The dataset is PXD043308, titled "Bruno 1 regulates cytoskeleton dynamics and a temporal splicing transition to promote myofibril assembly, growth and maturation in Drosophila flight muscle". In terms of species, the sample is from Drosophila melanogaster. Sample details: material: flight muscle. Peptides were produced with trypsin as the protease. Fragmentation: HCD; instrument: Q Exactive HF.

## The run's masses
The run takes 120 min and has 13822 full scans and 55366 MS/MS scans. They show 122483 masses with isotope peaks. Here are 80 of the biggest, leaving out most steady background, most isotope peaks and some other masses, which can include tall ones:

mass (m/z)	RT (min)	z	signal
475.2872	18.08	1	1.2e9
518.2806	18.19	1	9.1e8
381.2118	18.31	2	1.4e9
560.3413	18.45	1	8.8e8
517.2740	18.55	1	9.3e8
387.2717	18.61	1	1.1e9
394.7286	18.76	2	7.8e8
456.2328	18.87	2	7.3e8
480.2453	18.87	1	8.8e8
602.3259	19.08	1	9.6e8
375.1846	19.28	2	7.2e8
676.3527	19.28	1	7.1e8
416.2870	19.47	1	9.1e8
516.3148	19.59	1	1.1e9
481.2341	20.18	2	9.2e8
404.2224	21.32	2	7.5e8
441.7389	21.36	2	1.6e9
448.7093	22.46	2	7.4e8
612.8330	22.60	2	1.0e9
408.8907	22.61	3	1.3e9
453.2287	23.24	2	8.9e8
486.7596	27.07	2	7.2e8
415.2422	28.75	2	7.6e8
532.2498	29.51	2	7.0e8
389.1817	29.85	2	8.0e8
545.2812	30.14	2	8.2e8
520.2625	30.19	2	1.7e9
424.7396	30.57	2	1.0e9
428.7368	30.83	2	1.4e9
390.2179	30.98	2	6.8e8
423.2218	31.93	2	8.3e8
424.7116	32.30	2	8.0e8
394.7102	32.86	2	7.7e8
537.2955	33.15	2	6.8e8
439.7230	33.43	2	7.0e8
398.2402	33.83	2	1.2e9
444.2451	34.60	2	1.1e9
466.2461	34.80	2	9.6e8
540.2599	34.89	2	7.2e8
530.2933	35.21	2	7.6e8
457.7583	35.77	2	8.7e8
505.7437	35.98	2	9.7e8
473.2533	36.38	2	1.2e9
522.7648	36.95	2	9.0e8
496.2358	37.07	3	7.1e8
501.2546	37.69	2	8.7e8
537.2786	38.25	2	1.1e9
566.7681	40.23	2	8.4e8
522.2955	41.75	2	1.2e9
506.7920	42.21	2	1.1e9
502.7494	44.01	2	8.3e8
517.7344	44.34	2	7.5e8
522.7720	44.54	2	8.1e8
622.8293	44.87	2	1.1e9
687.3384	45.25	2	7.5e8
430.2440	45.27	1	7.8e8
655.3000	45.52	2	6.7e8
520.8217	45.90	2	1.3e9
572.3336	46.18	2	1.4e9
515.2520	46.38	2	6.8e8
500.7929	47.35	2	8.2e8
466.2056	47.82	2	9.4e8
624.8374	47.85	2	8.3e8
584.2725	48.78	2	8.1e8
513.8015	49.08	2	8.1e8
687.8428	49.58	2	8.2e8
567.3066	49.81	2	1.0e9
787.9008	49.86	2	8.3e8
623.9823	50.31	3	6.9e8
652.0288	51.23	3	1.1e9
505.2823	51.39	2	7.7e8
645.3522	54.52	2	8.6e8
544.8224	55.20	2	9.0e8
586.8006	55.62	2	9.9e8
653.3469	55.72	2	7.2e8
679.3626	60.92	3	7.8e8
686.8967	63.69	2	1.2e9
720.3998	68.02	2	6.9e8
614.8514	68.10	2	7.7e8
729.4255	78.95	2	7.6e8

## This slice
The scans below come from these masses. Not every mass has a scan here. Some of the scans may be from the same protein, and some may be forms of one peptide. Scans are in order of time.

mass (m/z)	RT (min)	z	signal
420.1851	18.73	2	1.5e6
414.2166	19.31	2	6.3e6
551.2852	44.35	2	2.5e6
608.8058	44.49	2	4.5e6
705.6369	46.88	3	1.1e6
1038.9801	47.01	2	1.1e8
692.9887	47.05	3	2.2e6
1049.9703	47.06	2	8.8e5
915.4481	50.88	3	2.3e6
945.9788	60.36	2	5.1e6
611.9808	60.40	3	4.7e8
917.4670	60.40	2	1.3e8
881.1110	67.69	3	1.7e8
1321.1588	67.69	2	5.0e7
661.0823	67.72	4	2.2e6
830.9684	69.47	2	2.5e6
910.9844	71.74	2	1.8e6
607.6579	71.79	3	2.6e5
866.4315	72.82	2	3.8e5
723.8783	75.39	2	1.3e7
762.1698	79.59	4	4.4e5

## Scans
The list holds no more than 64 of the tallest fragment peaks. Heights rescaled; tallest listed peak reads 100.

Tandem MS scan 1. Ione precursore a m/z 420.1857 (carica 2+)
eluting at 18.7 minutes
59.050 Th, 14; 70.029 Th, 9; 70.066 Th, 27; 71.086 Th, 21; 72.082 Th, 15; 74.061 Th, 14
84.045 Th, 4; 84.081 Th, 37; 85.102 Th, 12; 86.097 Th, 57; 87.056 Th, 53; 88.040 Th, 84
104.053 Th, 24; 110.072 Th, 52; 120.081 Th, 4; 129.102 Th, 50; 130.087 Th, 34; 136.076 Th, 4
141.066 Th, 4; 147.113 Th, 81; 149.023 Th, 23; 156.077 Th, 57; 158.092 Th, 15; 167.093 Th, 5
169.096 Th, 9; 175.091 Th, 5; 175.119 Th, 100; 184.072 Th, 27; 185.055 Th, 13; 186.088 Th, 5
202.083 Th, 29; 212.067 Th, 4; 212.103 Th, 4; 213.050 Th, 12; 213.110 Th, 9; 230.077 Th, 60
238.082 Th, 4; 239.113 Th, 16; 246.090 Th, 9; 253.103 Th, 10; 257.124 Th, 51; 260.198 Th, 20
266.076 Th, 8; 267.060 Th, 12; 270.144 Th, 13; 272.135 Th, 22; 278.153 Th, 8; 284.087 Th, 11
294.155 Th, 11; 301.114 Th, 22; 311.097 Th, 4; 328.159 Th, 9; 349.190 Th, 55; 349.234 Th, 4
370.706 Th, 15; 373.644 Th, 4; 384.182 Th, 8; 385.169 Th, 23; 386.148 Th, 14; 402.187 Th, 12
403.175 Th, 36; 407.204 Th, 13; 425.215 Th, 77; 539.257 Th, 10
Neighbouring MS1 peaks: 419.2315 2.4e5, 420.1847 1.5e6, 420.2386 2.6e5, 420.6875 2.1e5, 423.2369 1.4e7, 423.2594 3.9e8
First choice: NDANPATH
Match confidence: 99%
Source protein: Aconitate hydratase, mitochondrial (mAcon1, Q9VIE8)
Ions assigned: 156.077 [y1]; 257.124 [y2]; 328.159 [y3]; 425.215 [y4]; 213.110 [y4(2+)]; 539.257 [y5]; 230.077 [b2]; 301.114 [b3]; 239.113 [y2-18]; 407.204 [y4-18]; 212.067 [b2-18]; 213.050 [b2-17]; 284.087 [b3-17]; 87.056 [a1]; 202.083 [a2]; 270.144 [internal PAT]; 70.066 [imm P]; 74.061 [imm T]; 88.040 [imm D]; 110.072 [imm H]

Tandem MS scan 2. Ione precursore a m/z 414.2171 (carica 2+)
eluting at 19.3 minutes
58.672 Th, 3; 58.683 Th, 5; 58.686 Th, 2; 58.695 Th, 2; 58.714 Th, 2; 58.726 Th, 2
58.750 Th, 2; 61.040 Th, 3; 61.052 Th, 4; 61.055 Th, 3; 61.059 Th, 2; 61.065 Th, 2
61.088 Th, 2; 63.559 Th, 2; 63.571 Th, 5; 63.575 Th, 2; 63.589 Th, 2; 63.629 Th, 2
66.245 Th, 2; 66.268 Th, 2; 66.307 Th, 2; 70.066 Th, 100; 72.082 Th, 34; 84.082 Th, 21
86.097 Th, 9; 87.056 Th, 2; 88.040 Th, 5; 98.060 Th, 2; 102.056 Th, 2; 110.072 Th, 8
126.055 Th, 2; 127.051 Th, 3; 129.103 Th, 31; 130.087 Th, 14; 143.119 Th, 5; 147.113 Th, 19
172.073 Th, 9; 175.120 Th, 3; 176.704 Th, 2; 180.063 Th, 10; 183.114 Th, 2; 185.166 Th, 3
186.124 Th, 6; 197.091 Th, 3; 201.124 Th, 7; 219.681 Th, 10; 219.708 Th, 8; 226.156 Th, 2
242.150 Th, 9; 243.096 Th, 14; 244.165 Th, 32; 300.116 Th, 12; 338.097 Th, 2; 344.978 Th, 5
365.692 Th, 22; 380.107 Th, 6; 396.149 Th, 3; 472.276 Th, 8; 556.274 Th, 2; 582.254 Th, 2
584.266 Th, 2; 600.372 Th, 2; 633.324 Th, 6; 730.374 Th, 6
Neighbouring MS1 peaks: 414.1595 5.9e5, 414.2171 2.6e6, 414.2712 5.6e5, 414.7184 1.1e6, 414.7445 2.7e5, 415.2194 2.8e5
First choice: PPSGENVK
Match confidence: 95%
Source protein: Aconitate hydratase, mitochondrial (mAcon1, Q9VIE8)
Ions assigned: 147.113 [y1]; 633.324 [y6]; 730.374 [y7]; 365.692 [y7(2+)]; 582.254 [b6]; 129.103 [y1-18]; 130.087 [y1-17]; 584.266 [internal PSGENV]; 70.066 [imm P]; 72.082 [imm V]; 84.082 [imm K-17]; 87.056 [imm N]; 102.056 [imm E]

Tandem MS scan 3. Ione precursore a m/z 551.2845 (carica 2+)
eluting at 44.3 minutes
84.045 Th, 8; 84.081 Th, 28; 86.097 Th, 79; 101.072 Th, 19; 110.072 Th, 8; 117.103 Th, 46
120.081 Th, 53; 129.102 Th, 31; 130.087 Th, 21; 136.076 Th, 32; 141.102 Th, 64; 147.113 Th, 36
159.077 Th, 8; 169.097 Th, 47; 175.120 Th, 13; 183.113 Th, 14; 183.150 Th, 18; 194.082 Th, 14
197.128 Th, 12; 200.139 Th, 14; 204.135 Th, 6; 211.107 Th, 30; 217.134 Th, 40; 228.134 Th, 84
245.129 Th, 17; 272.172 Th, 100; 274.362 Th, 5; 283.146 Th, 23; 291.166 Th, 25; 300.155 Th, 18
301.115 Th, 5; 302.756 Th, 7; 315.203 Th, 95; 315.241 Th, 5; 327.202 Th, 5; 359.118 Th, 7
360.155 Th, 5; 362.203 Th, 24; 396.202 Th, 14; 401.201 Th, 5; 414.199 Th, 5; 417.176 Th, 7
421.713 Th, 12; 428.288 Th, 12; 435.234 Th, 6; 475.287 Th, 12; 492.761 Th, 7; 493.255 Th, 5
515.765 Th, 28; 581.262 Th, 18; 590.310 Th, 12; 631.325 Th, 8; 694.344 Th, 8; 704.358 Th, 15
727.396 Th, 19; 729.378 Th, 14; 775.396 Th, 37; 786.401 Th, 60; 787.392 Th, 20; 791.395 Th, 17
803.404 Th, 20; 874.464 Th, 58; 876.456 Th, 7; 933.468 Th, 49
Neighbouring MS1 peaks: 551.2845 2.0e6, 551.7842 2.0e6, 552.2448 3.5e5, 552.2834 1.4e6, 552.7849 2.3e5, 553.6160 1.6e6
First choice: APFGDE[+57.0215]LPAK
Match confidence: 60%
Close rivals: APFGD[+57.0215]ELPAK - 15%
Source protein: Aconitate hydratase, mitochondrial (mAcon1, Q9VIE8), if the peptide is right
Ions assigned (top candidate): 147.113 [y1]; 315.203 [y3]; 428.288 [y4]; 729.378 [y6]; 786.401 [y7]; 933.468 [y8]; 515.765 [y9(2+)]; 169.097 [b2]; 129.102 [y1-18]; 130.087 [y1-17]; 200.139 [y2-18]; 141.102 [a2]; 359.118 [internal GDE[+57.0215]]; 417.176 [internal PFGD]; 84.081 [imm K-17]; 86.097 [imm L/I]; 120.081 [imm F]

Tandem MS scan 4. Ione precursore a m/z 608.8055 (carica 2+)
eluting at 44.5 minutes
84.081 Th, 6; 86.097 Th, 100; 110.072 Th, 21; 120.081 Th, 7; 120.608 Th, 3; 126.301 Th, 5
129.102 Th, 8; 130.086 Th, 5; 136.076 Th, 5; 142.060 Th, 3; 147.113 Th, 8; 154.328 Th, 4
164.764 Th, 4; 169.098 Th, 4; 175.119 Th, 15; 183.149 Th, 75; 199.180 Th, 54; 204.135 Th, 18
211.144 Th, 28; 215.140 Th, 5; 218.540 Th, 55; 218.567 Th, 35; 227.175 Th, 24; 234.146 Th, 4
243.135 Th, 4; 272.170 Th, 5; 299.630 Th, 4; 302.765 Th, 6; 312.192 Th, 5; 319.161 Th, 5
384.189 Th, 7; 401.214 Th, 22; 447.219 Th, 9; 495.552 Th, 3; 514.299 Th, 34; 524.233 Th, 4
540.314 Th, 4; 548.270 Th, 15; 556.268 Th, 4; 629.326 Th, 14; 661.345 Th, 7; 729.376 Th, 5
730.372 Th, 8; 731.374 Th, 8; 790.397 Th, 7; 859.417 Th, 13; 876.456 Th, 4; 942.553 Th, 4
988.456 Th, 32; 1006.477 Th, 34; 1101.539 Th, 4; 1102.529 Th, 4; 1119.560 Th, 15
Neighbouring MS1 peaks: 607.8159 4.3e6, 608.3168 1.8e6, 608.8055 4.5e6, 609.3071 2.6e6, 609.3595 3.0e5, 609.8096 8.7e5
First choice: PLTDELTGADGK
Match confidence: 99%
Source protein: Aconitate hydratase, mitochondrial (mAcon1, Q9VIE8)
Ions assigned: 147.113 [y1]; 204.135 [y2]; 319.161 [y3]; 447.219 [y5]; 548.270 [y6]; 661.345 [y7]; 790.397 [y8]; 1006.477 [y10]; 1119.560 [y11]; 211.144 [b2]; 312.192 [b3]; 556.268 [b5]; 129.102 [y1-18]; 130.086 [y1-17]; 988.456 [y10-18]; 1101.539 [y11-18]; 1102.529 [y11-17]; 183.149 [a2]; 215.140 [internal LT]; 243.135 [internal EL]; 84.081 [imm K-17]; 86.097 [imm L/I]

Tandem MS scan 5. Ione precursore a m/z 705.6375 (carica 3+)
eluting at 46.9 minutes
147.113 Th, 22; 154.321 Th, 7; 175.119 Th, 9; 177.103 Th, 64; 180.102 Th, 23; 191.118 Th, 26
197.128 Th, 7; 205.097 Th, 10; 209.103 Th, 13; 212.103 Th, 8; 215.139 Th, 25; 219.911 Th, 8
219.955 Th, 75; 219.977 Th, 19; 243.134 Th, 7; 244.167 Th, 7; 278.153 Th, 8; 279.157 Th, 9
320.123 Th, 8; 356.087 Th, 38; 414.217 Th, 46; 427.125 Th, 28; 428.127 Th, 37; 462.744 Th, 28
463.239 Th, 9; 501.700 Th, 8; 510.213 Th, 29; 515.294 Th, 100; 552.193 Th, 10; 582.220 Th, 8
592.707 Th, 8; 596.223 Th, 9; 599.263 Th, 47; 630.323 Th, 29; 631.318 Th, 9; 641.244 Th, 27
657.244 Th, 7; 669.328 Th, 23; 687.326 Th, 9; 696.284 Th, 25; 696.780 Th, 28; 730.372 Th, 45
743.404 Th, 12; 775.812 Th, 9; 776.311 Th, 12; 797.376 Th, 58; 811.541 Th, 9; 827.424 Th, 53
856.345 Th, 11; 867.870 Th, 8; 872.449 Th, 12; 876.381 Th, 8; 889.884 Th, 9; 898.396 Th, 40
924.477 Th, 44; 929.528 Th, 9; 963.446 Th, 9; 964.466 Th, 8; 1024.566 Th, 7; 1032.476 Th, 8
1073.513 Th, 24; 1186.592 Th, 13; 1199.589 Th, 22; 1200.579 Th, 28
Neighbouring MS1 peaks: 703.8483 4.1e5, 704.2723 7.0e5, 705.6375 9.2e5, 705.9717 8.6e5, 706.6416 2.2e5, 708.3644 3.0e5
First choice: GFDPGQDTYTAPPPSGENVK and a calcium ion in place of two protons (+37.947 Da), position not fixed by the fragments
Match confidence: 40%
Source protein: Aconitate hydratase, mitochondrial (mAcon1, Q9VIE8), if the peptide is right
Ions assigned: 147.113 [y1]; 730.372 [y7]; 827.424 [y8]; 414.217 [y8(2+)]; 924.477 [y9]; 462.744 [y9(2+)]; 630.323 [y12(2+)]; 898.396 [y17(2+)]; 599.263 [y17(3+)]; 205.097 [b2]; 320.123 [b3]; 889.884 [y17-17(2+)]; 177.103 [a2]

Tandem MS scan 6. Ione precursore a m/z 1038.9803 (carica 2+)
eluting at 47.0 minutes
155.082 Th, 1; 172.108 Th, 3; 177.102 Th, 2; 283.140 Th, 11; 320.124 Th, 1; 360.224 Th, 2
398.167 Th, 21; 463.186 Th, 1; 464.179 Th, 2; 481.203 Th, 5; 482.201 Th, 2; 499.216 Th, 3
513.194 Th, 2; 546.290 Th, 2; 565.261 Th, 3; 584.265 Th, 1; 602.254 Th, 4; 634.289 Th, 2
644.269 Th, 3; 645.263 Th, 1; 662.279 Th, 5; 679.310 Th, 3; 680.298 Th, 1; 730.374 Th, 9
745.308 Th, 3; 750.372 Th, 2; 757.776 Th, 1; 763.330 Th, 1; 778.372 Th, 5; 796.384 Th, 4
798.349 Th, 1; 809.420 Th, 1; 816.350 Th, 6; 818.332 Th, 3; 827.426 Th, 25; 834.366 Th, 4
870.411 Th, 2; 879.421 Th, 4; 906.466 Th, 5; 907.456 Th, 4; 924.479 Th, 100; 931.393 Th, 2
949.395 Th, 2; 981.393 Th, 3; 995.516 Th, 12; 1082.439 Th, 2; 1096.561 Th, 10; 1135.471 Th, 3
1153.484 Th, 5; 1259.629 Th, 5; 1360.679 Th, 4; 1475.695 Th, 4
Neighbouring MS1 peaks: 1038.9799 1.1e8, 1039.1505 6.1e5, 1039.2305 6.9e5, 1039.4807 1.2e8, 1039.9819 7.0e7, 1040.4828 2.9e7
First choice: GFDPGQDTYTAPPPSGENVK
Match confidence: 99%
Source protein: Aconitate hydratase, mitochondrial (mAcon1, Q9VIE8)
Ions assigned: 360.224 [y3]; 546.290 [y5]; 730.374 [y7]; 827.426 [y8]; 924.479 [y9]; 995.516 [y10]; 1096.561 [y11]; 1259.629 [y12]; 1360.679 [y13]; 1475.695 [y14]; 879.421 [y17(2+)]; 320.124 [b3]; 602.254 [b6]; 818.332 [b8]; 981.393 [b9]; 1082.439 [b10]; 1153.484 [b11]; 809.420 [y8-18]; 906.466 [y9-18]; 907.456 [y9-17]; 870.411 [y17-18(2+)]; 1135.471 [b11-18]; 177.102 [a2]; 155.082 [internal PG]; 283.140 [internal PGQ]; 398.167 [internal DPGQ]; 499.216 [internal PGQDT]; 565.261 [internal PPPSGE]; 584.265 [internal PSGENV]; 662.279 [internal PGQDTY]

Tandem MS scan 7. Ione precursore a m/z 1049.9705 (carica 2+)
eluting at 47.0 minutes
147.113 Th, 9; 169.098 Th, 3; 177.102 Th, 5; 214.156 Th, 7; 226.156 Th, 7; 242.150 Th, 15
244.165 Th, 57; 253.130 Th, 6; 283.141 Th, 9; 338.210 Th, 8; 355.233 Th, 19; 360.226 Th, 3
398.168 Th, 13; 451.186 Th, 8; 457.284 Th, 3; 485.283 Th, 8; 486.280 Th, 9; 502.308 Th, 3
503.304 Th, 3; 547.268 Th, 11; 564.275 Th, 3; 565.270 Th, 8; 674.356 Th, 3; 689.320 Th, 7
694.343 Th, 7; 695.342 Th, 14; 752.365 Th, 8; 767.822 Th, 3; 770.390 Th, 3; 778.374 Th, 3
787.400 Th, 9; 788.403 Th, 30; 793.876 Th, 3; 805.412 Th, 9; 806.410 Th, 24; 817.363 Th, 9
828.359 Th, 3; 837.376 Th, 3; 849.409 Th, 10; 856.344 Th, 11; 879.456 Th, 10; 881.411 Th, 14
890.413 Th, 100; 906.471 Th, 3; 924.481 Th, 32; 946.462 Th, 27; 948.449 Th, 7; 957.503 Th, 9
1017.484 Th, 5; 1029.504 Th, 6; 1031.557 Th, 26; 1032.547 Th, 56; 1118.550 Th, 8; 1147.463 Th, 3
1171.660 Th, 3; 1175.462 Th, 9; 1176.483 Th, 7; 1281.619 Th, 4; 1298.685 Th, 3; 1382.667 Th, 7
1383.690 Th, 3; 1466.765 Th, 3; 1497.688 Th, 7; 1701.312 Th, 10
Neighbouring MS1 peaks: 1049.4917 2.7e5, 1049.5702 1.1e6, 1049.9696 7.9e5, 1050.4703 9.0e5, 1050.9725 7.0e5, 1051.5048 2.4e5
First choice: unknown

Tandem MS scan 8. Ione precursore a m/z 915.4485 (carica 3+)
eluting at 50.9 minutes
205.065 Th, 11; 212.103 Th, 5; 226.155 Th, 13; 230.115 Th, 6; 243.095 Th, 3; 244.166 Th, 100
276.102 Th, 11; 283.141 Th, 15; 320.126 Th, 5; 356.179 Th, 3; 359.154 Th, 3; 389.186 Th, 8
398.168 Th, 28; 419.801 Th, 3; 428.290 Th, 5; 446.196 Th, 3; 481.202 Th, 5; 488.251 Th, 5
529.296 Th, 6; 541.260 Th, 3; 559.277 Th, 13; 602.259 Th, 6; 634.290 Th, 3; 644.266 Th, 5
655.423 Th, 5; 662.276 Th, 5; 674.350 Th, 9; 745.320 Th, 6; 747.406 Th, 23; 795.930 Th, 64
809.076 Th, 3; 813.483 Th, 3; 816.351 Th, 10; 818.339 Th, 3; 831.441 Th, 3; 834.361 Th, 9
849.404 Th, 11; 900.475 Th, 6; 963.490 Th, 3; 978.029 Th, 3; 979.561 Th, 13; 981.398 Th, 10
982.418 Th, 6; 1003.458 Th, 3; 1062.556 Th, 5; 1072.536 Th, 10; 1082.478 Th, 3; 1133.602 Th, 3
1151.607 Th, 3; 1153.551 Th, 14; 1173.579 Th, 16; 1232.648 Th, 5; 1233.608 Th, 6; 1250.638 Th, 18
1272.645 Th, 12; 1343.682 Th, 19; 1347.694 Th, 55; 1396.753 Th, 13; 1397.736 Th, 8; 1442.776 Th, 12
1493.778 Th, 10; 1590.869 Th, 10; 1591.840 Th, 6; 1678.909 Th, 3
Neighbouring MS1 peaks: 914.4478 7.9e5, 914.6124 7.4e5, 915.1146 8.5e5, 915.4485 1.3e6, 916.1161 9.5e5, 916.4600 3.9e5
First choice: GFDPGQDTYTAPPPSGENVK[+58.0055]VAVDPK
Match confidence: 35%
Source protein: Aconitate hydratase, mitochondrial (mAcon1, Q9VIE8), if the peptide is right
Ions assigned: 244.166 [y2]; 529.296 [y5]; 1397.736 [y13]; 1591.840 [y15]; 809.076 [y23(3+)]; 320.126 [b3]; 602.259 [b6]; 818.339 [b8]; 981.398 [b9]; 226.155 [y2-18]; 283.141 [internal PGQ]; 398.168 [internal DPGQ]; 662.276 [internal PGQDTY]

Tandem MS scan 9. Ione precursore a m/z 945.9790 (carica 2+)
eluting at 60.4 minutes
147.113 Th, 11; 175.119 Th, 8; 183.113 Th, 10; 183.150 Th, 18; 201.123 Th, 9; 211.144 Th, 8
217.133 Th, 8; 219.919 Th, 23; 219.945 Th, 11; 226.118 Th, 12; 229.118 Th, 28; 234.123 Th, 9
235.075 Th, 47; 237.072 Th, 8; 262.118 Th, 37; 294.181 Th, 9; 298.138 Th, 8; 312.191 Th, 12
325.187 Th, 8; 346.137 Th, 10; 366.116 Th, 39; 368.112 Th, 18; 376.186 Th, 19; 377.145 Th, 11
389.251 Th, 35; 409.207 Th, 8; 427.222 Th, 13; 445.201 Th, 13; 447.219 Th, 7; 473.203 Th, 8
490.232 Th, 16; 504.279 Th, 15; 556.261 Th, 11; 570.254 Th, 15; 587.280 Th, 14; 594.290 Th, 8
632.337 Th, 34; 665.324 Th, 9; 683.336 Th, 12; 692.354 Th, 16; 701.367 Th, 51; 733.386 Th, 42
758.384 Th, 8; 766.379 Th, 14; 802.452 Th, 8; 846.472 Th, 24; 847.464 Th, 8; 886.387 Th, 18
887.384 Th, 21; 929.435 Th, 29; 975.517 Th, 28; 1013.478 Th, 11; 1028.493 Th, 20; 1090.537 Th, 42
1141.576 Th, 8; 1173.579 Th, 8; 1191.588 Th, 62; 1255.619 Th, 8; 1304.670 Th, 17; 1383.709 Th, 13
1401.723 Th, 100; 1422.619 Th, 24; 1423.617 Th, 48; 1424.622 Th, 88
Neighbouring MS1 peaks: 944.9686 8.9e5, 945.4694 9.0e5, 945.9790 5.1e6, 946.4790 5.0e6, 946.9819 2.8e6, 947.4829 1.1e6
First choice: LDFNPLTDELTGADGK[+57.0215]K
Match confidence: 75%
Source protein: Aconitate hydratase, mitochondrial (mAcon1, Q9VIE8), if the peptide is right
Ions assigned: 147.113 [y1]; 389.251 [y3]; 504.279 [y4]; 632.337 [y6]; 733.386 [y7]; 846.472 [y8]; 975.517 [y9]; 1090.537 [y10]; 1191.588 [y11]; 1304.670 [y12]; 1401.723 [y13]; 701.367 [y13(2+)]; 758.384 [y14(2+)]; 229.118 [b2]; 376.186 [b3]; 490.232 [b4]; 587.280 [b5]; 1173.579 [y11-18]; 1383.709 [y13-18]; 692.354 [y13-18(2+)]; 473.203 [b4-17]; 570.254 [b5-17]; 683.336 [b6-17]; 201.123 [a2]; 183.150 [internal PL-28]; 211.144 [internal PL]; 234.123 [internal FN-28]; 262.118 [internal FN]; 294.181 [internal PLT-18]; 312.191 [internal PLT]; 325.187 [internal NPL]; 377.145 [internal DFN]; 427.222 [internal PLTD]; 556.261 [internal PLTDE]

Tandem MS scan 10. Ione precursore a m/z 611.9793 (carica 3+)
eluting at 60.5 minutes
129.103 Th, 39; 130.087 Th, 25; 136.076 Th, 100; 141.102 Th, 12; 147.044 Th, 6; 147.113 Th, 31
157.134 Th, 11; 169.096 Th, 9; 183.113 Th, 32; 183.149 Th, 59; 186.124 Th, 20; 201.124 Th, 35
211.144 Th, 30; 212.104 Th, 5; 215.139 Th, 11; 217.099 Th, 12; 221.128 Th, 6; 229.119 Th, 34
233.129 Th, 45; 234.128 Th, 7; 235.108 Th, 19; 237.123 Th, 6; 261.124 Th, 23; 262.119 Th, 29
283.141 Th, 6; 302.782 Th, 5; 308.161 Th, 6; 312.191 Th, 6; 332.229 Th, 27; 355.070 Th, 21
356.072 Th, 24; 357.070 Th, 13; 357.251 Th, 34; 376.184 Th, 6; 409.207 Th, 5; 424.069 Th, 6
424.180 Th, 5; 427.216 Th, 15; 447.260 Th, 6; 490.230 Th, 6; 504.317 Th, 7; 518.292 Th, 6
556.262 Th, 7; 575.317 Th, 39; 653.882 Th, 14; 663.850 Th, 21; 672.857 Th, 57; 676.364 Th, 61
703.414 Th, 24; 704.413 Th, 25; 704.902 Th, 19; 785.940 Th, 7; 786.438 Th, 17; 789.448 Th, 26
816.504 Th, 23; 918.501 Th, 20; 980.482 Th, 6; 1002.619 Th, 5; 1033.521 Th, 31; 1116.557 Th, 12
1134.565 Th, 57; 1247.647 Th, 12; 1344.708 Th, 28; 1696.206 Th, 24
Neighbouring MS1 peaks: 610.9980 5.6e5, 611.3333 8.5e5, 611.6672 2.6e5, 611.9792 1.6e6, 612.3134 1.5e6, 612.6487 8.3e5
First choice: LDFNPLTDELTGADGKK
Match confidence: 99%
Source protein: Aconitate hydratase, mitochondrial (mAcon1, Q9VIE8)
Ions assigned: 147.113 [y1]; 332.229 [y3]; 447.260 [y4]; 518.292 [y5]; 575.317 [y6]; 676.364 [y7]; 789.448 [y8]; 918.501 [y9]; 1033.521 [y10]; 1134.565 [y11]; 1247.647 [y12]; 1344.708 [y13]; 672.857 [y13(2+)]; 229.119 [b2]; 376.184 [b3]; 490.230 [b4]; 129.103 [y1-18]; 130.087 [y1-17]; 1116.557 [y11-18]; 663.850 [y13-18(2+)]; 201.124 [a2]; 183.149 [internal PL-28]; 186.124 [internal GK]; 211.144 [internal PL]; 212.104 [internal NP]; 215.139 [internal LT]; 262.119 [internal FN]; 312.191 [internal PLT]; 556.262 [internal PLTDE]

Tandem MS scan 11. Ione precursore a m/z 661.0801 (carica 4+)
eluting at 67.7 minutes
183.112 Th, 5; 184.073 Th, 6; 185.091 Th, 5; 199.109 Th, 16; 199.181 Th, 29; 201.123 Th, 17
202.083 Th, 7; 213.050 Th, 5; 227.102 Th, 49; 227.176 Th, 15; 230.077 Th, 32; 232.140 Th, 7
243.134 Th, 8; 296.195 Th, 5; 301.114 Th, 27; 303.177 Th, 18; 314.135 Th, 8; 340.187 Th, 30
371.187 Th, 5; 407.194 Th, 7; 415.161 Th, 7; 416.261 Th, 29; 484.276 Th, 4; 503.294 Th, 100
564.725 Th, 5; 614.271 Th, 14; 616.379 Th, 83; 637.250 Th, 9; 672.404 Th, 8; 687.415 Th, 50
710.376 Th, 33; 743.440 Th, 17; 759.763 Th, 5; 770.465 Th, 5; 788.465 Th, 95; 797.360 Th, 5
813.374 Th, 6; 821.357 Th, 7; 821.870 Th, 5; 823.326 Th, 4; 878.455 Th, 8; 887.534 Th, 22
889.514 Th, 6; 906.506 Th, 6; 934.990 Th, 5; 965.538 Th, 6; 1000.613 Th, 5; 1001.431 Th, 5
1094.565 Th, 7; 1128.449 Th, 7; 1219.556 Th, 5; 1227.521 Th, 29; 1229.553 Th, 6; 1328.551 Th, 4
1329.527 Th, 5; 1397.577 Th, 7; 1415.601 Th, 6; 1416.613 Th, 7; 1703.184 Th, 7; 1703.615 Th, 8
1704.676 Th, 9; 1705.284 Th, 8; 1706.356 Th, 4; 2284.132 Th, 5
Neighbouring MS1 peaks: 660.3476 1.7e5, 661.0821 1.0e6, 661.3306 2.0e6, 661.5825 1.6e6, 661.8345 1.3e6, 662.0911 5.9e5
First choice: NDANPATHC[+57.0215]FVTSPELVTALSIAGR
Match confidence: 99%
Source protein: Aconitate hydratase, mitochondrial (mAcon1, Q9VIE8)
Ions assigned: 232.140 [y2]; 303.177 [y3]; 416.261 [y4]; 503.294 [y5]; 616.379 [y6]; 687.415 [y7]; 788.465 [y8]; 887.534 [y9]; 1000.613 [y10]; 230.077 [b2]; 301.114 [b3]; 415.161 [b4]; 821.357 [b8]; 1128.449 [b10]; 564.725 [b10(2+)]; 1227.521 [b11]; 614.271 [b11(2+)]; 1415.601 [b13]; 213.050 [b2-17]; 1397.577 [b13-18]; 202.083 [a2]; 183.112 [internal VT-18]; 185.091 [internal SP]; 199.109 [internal PE-28]; 201.123 [internal VT]; 227.102 [internal PE]; 243.134 [internal EL]; 314.135 [internal SPE]; 340.187 [internal PEL]; 1416.613 [b13 iso1]

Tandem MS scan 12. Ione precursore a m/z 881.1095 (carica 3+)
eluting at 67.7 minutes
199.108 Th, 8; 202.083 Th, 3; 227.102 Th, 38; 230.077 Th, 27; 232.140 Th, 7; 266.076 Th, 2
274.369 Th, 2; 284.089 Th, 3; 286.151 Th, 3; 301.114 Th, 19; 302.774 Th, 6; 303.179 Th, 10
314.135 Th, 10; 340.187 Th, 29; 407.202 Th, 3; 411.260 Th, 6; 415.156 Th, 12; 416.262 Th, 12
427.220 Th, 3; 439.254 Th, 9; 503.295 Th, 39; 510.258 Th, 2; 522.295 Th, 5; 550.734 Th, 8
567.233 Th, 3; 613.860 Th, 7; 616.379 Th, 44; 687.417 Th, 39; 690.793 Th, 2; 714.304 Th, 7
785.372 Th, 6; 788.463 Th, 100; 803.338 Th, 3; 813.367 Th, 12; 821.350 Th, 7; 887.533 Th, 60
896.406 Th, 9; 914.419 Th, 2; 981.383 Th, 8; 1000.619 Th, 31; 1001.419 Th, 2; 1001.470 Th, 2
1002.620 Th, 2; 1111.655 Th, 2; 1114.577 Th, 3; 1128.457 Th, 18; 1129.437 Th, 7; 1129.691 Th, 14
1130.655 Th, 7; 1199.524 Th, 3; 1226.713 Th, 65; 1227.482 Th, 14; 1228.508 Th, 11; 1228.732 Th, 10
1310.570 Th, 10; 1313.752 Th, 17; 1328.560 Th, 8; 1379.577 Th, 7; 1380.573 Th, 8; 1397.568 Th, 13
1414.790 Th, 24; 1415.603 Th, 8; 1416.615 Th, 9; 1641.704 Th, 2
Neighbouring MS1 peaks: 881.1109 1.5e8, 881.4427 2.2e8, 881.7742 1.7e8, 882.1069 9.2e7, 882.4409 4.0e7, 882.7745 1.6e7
The same neutral mass as scan 11, in a different charge state and at about the same time. The peaks in common include that scan's y3, y4, y5, y6, y7, y8, y9 and y10.
First choice: NDANPATHC[+57.0215]FVTSPELVTALSIAGR
Match confidence: 99%
Source protein: Aconitate hydratase, mitochondrial (mAcon1, Q9VIE8)
Ions assigned: 232.140 [y2]; 303.179 [y3]; 416.262 [y4]; 503.295 [y5]; 616.379 [y6]; 687.417 [y7]; 788.463 [y8]; 887.533 [y9]; 1000.619 [y10]; 1226.713 [y12]; 613.860 [y12(2+)]; 1313.752 [y13]; 1414.790 [y14]; 230.077 [b2]; 301.114 [b3]; 415.156 [b4]; 821.350 [b8]; 981.383 [b9]; 1128.457 [b10]; 1328.560 [b12]; 1415.603 [b13]; 1641.704 [b15]; 286.151 [y3-17]; 1111.655 [y11-18]; 284.089 [b3-17]; 803.338 [b8-18]; 1310.570 [b12-18]; 202.083 [a2]; 199.108 [internal PE-28]; 227.102 [internal PE]; 314.135 [internal SPE]; 340.187 [internal PEL]; 407.202 [internal PATH]; 427.220 [internal SPEL]; 439.254 [internal PELV]; 567.233 [internal PATHC[+57.0215]]; 714.304 [internal PATHC[+57.0215]F]; 1416.615 [b13 iso1]

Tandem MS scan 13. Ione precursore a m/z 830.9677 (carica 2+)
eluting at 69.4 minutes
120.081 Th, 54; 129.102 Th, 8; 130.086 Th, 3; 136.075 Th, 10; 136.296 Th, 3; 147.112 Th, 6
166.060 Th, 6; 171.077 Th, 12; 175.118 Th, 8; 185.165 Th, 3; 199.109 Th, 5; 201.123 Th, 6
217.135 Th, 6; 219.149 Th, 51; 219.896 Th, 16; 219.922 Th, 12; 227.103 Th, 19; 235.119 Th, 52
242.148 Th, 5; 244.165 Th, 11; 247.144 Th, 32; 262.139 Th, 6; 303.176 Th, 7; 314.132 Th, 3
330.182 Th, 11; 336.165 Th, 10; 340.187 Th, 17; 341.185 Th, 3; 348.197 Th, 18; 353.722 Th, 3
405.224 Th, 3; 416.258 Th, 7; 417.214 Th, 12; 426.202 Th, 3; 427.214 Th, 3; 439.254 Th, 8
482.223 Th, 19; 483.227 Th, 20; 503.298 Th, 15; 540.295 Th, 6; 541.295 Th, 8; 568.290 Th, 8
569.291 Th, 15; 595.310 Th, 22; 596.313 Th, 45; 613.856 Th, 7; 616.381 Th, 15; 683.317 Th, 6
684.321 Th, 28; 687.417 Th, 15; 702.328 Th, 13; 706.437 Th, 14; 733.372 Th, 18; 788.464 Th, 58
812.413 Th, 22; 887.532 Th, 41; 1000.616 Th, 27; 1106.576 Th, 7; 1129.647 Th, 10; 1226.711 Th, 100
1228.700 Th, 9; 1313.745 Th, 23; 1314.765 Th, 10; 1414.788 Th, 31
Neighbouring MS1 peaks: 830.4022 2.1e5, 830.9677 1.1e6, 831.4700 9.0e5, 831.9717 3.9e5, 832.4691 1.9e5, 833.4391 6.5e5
Against scan 11, this peptide measures about 980.37 Da lighter. Recurring here: that scan's y3, y4, y5, y6, y7, y8, y9 and y10. Shifted by that mass: that scan's b11 to 247.144 (b2 here).
First choice: FVTSPELVTALSIAGR
Match confidence: 99%
Source protein: Aconitate hydratase, mitochondrial (mAcon1, Q9VIE8)
Ions assigned: 175.118 [y1]; 303.176 [y3]; 416.258 [y4]; 503.298 [y5]; 616.381 [y6]; 687.417 [y7]; 788.464 [y8]; 887.532 [y9]; 1000.616 [y10]; 1129.647 [y11]; 1226.711 [y12]; 613.856 [y12(2+)]; 1313.745 [y13]; 1414.788 [y14]; 247.144 [b2]; 348.197 [b3]; 330.182 [b3-18]; 417.214 [b4-18]; 219.149 [a2]; 199.109 [internal PE-28]; 201.123 [internal VT]; 227.103 [internal PE]; 242.148 [internal IAG]; 340.187 [internal PEL]; 439.254 [internal PELV]; 120.081 [imm F]

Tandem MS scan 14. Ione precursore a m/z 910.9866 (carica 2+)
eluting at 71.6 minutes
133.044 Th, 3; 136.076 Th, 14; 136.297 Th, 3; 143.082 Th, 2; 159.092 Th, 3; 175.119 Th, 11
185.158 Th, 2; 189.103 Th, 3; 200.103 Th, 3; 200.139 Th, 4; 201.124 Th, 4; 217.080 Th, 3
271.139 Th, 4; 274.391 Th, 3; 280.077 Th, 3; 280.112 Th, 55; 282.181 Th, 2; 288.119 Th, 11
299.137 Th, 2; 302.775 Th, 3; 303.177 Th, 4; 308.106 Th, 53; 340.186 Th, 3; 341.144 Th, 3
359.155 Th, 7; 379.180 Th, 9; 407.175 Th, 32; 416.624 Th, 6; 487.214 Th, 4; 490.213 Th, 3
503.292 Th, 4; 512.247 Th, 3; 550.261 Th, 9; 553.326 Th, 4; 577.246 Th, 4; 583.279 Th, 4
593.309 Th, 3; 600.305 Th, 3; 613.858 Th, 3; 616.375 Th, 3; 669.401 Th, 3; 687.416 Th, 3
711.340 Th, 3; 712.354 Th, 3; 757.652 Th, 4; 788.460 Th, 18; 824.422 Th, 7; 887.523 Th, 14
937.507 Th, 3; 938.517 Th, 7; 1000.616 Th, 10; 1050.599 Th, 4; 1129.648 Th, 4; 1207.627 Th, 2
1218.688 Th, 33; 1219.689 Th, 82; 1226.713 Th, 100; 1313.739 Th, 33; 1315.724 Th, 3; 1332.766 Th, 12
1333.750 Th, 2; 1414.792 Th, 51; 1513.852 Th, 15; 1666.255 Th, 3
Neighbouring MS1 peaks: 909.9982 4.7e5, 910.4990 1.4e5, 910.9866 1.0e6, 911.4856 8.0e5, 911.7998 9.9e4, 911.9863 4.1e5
Compared with scan 13, the neutral mass is about 160.04 Da heavier. Shared peaks include that scan's y8, y9, y10, y11, y12, y12(2+), y13 and y14. Moved by the same mass: scan 13's b2 to 407.175 (b3 here).
First choice: C[+57.0215]FVTSPELVTALSIAGR
Match confidence: 99%
Source protein: Aconitate hydratase, mitochondrial (mAcon1, Q9VIE8)
Ions assigned: 175.119 [y1]; 303.177 [y3]; 503.292 [y5]; 616.375 [y6]; 687.416 [y7]; 788.460 [y8]; 887.523 [y9]; 1000.616 [y10]; 1129.648 [y11]; 1226.713 [y12]; 613.858 [y12(2+)]; 1313.739 [y13]; 1414.792 [y14]; 1513.852 [y15]; 308.106 [b2]; 407.175 [b3]; 669.401 [y7-18]; 490.213 [b4-18]; 577.246 [b5-18]; 133.044 [a1]; 280.112 [a2]; 379.180 [a3]; 201.124 [internal VT]; 340.186 [internal PEL]

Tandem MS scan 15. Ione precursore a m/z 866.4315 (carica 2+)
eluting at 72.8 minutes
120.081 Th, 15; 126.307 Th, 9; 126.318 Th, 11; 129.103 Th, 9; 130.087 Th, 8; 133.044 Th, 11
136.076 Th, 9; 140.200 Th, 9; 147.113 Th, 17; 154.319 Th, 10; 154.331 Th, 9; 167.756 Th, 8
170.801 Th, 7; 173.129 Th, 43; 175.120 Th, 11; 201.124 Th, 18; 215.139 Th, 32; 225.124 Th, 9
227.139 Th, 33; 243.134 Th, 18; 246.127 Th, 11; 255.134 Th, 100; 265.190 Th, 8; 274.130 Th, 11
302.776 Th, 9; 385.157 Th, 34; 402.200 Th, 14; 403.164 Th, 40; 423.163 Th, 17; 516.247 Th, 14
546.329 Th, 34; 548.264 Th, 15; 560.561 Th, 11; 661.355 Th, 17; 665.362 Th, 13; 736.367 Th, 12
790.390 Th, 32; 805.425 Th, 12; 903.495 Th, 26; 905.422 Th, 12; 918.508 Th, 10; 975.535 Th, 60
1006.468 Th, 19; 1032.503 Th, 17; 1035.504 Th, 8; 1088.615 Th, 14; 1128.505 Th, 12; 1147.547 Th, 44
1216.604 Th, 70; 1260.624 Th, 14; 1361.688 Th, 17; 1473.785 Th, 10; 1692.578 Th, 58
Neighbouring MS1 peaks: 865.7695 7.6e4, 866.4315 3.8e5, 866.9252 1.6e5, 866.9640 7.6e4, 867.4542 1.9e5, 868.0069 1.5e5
Against scan 4, the neutral mass is about 515.25 Da heavier. Recurring here: that scan's y1, y6, y7, y8 and y10.
First choice: [+26.0157]-LDFNPLTDELTGADGK
Match confidence: 85%
Source protein: Aconitate hydratase, mitochondrial (mAcon1, Q9VIE8)
Ions assigned: 147.113 [y1]; 548.264 [y6]; 661.355 [y7]; 790.390 [y8]; 905.422 [y9]; 1006.468 [y10]; 1216.604 [y12]; 255.134 [b2]; 402.200 [b3]; 516.247 [b4]; 129.103 [y1-18]; 130.087 [y1-17]; 227.139 [a2]; 120.081 [imm F]

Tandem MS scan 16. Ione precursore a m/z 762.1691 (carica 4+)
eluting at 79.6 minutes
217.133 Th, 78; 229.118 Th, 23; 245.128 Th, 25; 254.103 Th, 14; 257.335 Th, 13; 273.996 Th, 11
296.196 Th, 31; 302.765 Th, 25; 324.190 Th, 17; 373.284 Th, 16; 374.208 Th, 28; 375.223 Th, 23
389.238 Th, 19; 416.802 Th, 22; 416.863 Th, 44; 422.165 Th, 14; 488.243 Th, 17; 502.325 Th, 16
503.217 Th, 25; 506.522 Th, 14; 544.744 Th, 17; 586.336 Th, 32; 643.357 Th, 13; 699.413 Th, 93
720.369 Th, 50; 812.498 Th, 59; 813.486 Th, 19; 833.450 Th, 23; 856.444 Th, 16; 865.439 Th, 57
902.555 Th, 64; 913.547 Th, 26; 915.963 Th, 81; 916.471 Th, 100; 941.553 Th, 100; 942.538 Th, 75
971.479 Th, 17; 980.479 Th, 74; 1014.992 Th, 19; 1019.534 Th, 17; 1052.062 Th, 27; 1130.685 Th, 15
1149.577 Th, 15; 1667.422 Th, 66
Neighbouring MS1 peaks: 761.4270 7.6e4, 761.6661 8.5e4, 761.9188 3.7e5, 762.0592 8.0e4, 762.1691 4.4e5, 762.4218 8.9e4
First choice: STRLQLLEPFDKWNGQDLTDLTVLIK isolated at M+2
Match confidence: 75%
Close rivals: STRLQLLEPFDKWN[+0.9840]GQDLTDLTVLIK isolated at M+1 - 15%
Source protein: Aconitate hydratase, mitochondrial (mAcon1, Q9VIE8)
Ions assigned (top candidate): 373.284 [y3]; 902.555 [y8]; 1130.685 [y10]; 1052.062 [y18(2+)]; 586.336 [b5]; 699.413 [b6]; 812.498 [b7]; 941.553 [b8]; 1014.992 [b17(2+)]; 856.444 [b14-17(2+)]; 913.547 [a8]

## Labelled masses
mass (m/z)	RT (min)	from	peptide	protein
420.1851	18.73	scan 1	NDANPATH	mAcon1
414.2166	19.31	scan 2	PPSGENVK	mAcon1
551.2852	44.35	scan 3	APFGDE[+57.0215]LPAK (uncertain)	mAcon1, if the peptide is right
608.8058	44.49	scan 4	PLTDELTGADGK	mAcon1
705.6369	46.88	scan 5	GFDPGQDTYTAPPPSGENVK plus a calcium ion in place of two protons (+37.947 Da), site not determined (only a guess)	mAcon1, if the peptide is right
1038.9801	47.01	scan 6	GFDPGQDTYTAPPPSGENVK	mAcon1
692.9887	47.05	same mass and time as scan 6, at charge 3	GFDPGQDTYTAPPPSGENVK	mAcon1
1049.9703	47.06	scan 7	no label	-
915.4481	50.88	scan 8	GFDPGQDTYTAPPPSGENVK[+58.0055]VAVDPK (only a guess)	mAcon1, if the peptide is right
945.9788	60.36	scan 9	LDFNPLTDELTGADGK[+57.0215]K (uncertain)	mAcon1, if the peptide is right
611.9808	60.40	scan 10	LDFNPLTDELTGADGKK	mAcon1
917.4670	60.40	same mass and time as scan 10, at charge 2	LDFNPLTDELTGADGKK	mAcon1
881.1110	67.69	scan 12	NDANPATHC[+57.0215]FVTSPELVTALSIAGR	mAcon1
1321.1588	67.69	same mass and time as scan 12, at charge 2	NDANPATHC[+57.0215]FVTSPELVTALSIAGR	mAcon1
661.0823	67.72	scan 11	NDANPATHC[+57.0215]FVTSPELVTALSIAGR	mAcon1
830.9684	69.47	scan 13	FVTSPELVTALSIAGR	mAcon1
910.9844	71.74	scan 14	C[+57.0215]FVTSPELVTALSIAGR	mAcon1
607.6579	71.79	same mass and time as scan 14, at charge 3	C[+57.0215]FVTSPELVTALSIAGR	mAcon1
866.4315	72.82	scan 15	[+26.0157]-LDFNPLTDELTGADGK	mAcon1
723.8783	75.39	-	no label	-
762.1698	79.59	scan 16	STRLQLLEPFDKWNGQDLTDLTVLIK isolated at M+2 (uncertain)	mAcon1

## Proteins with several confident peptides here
- Scans 1, 2, 4, 6, 10, 11, 12, 13, 14, 15 and 16: 10 peptides of Aconitate hydratase, mitochondrial (mAcon1, Q9VIE8). These scans cover residues 488-529, 544-563 and 570-595 of its 787 residues. Scans 3, 5, 8 and 9 may belong here too.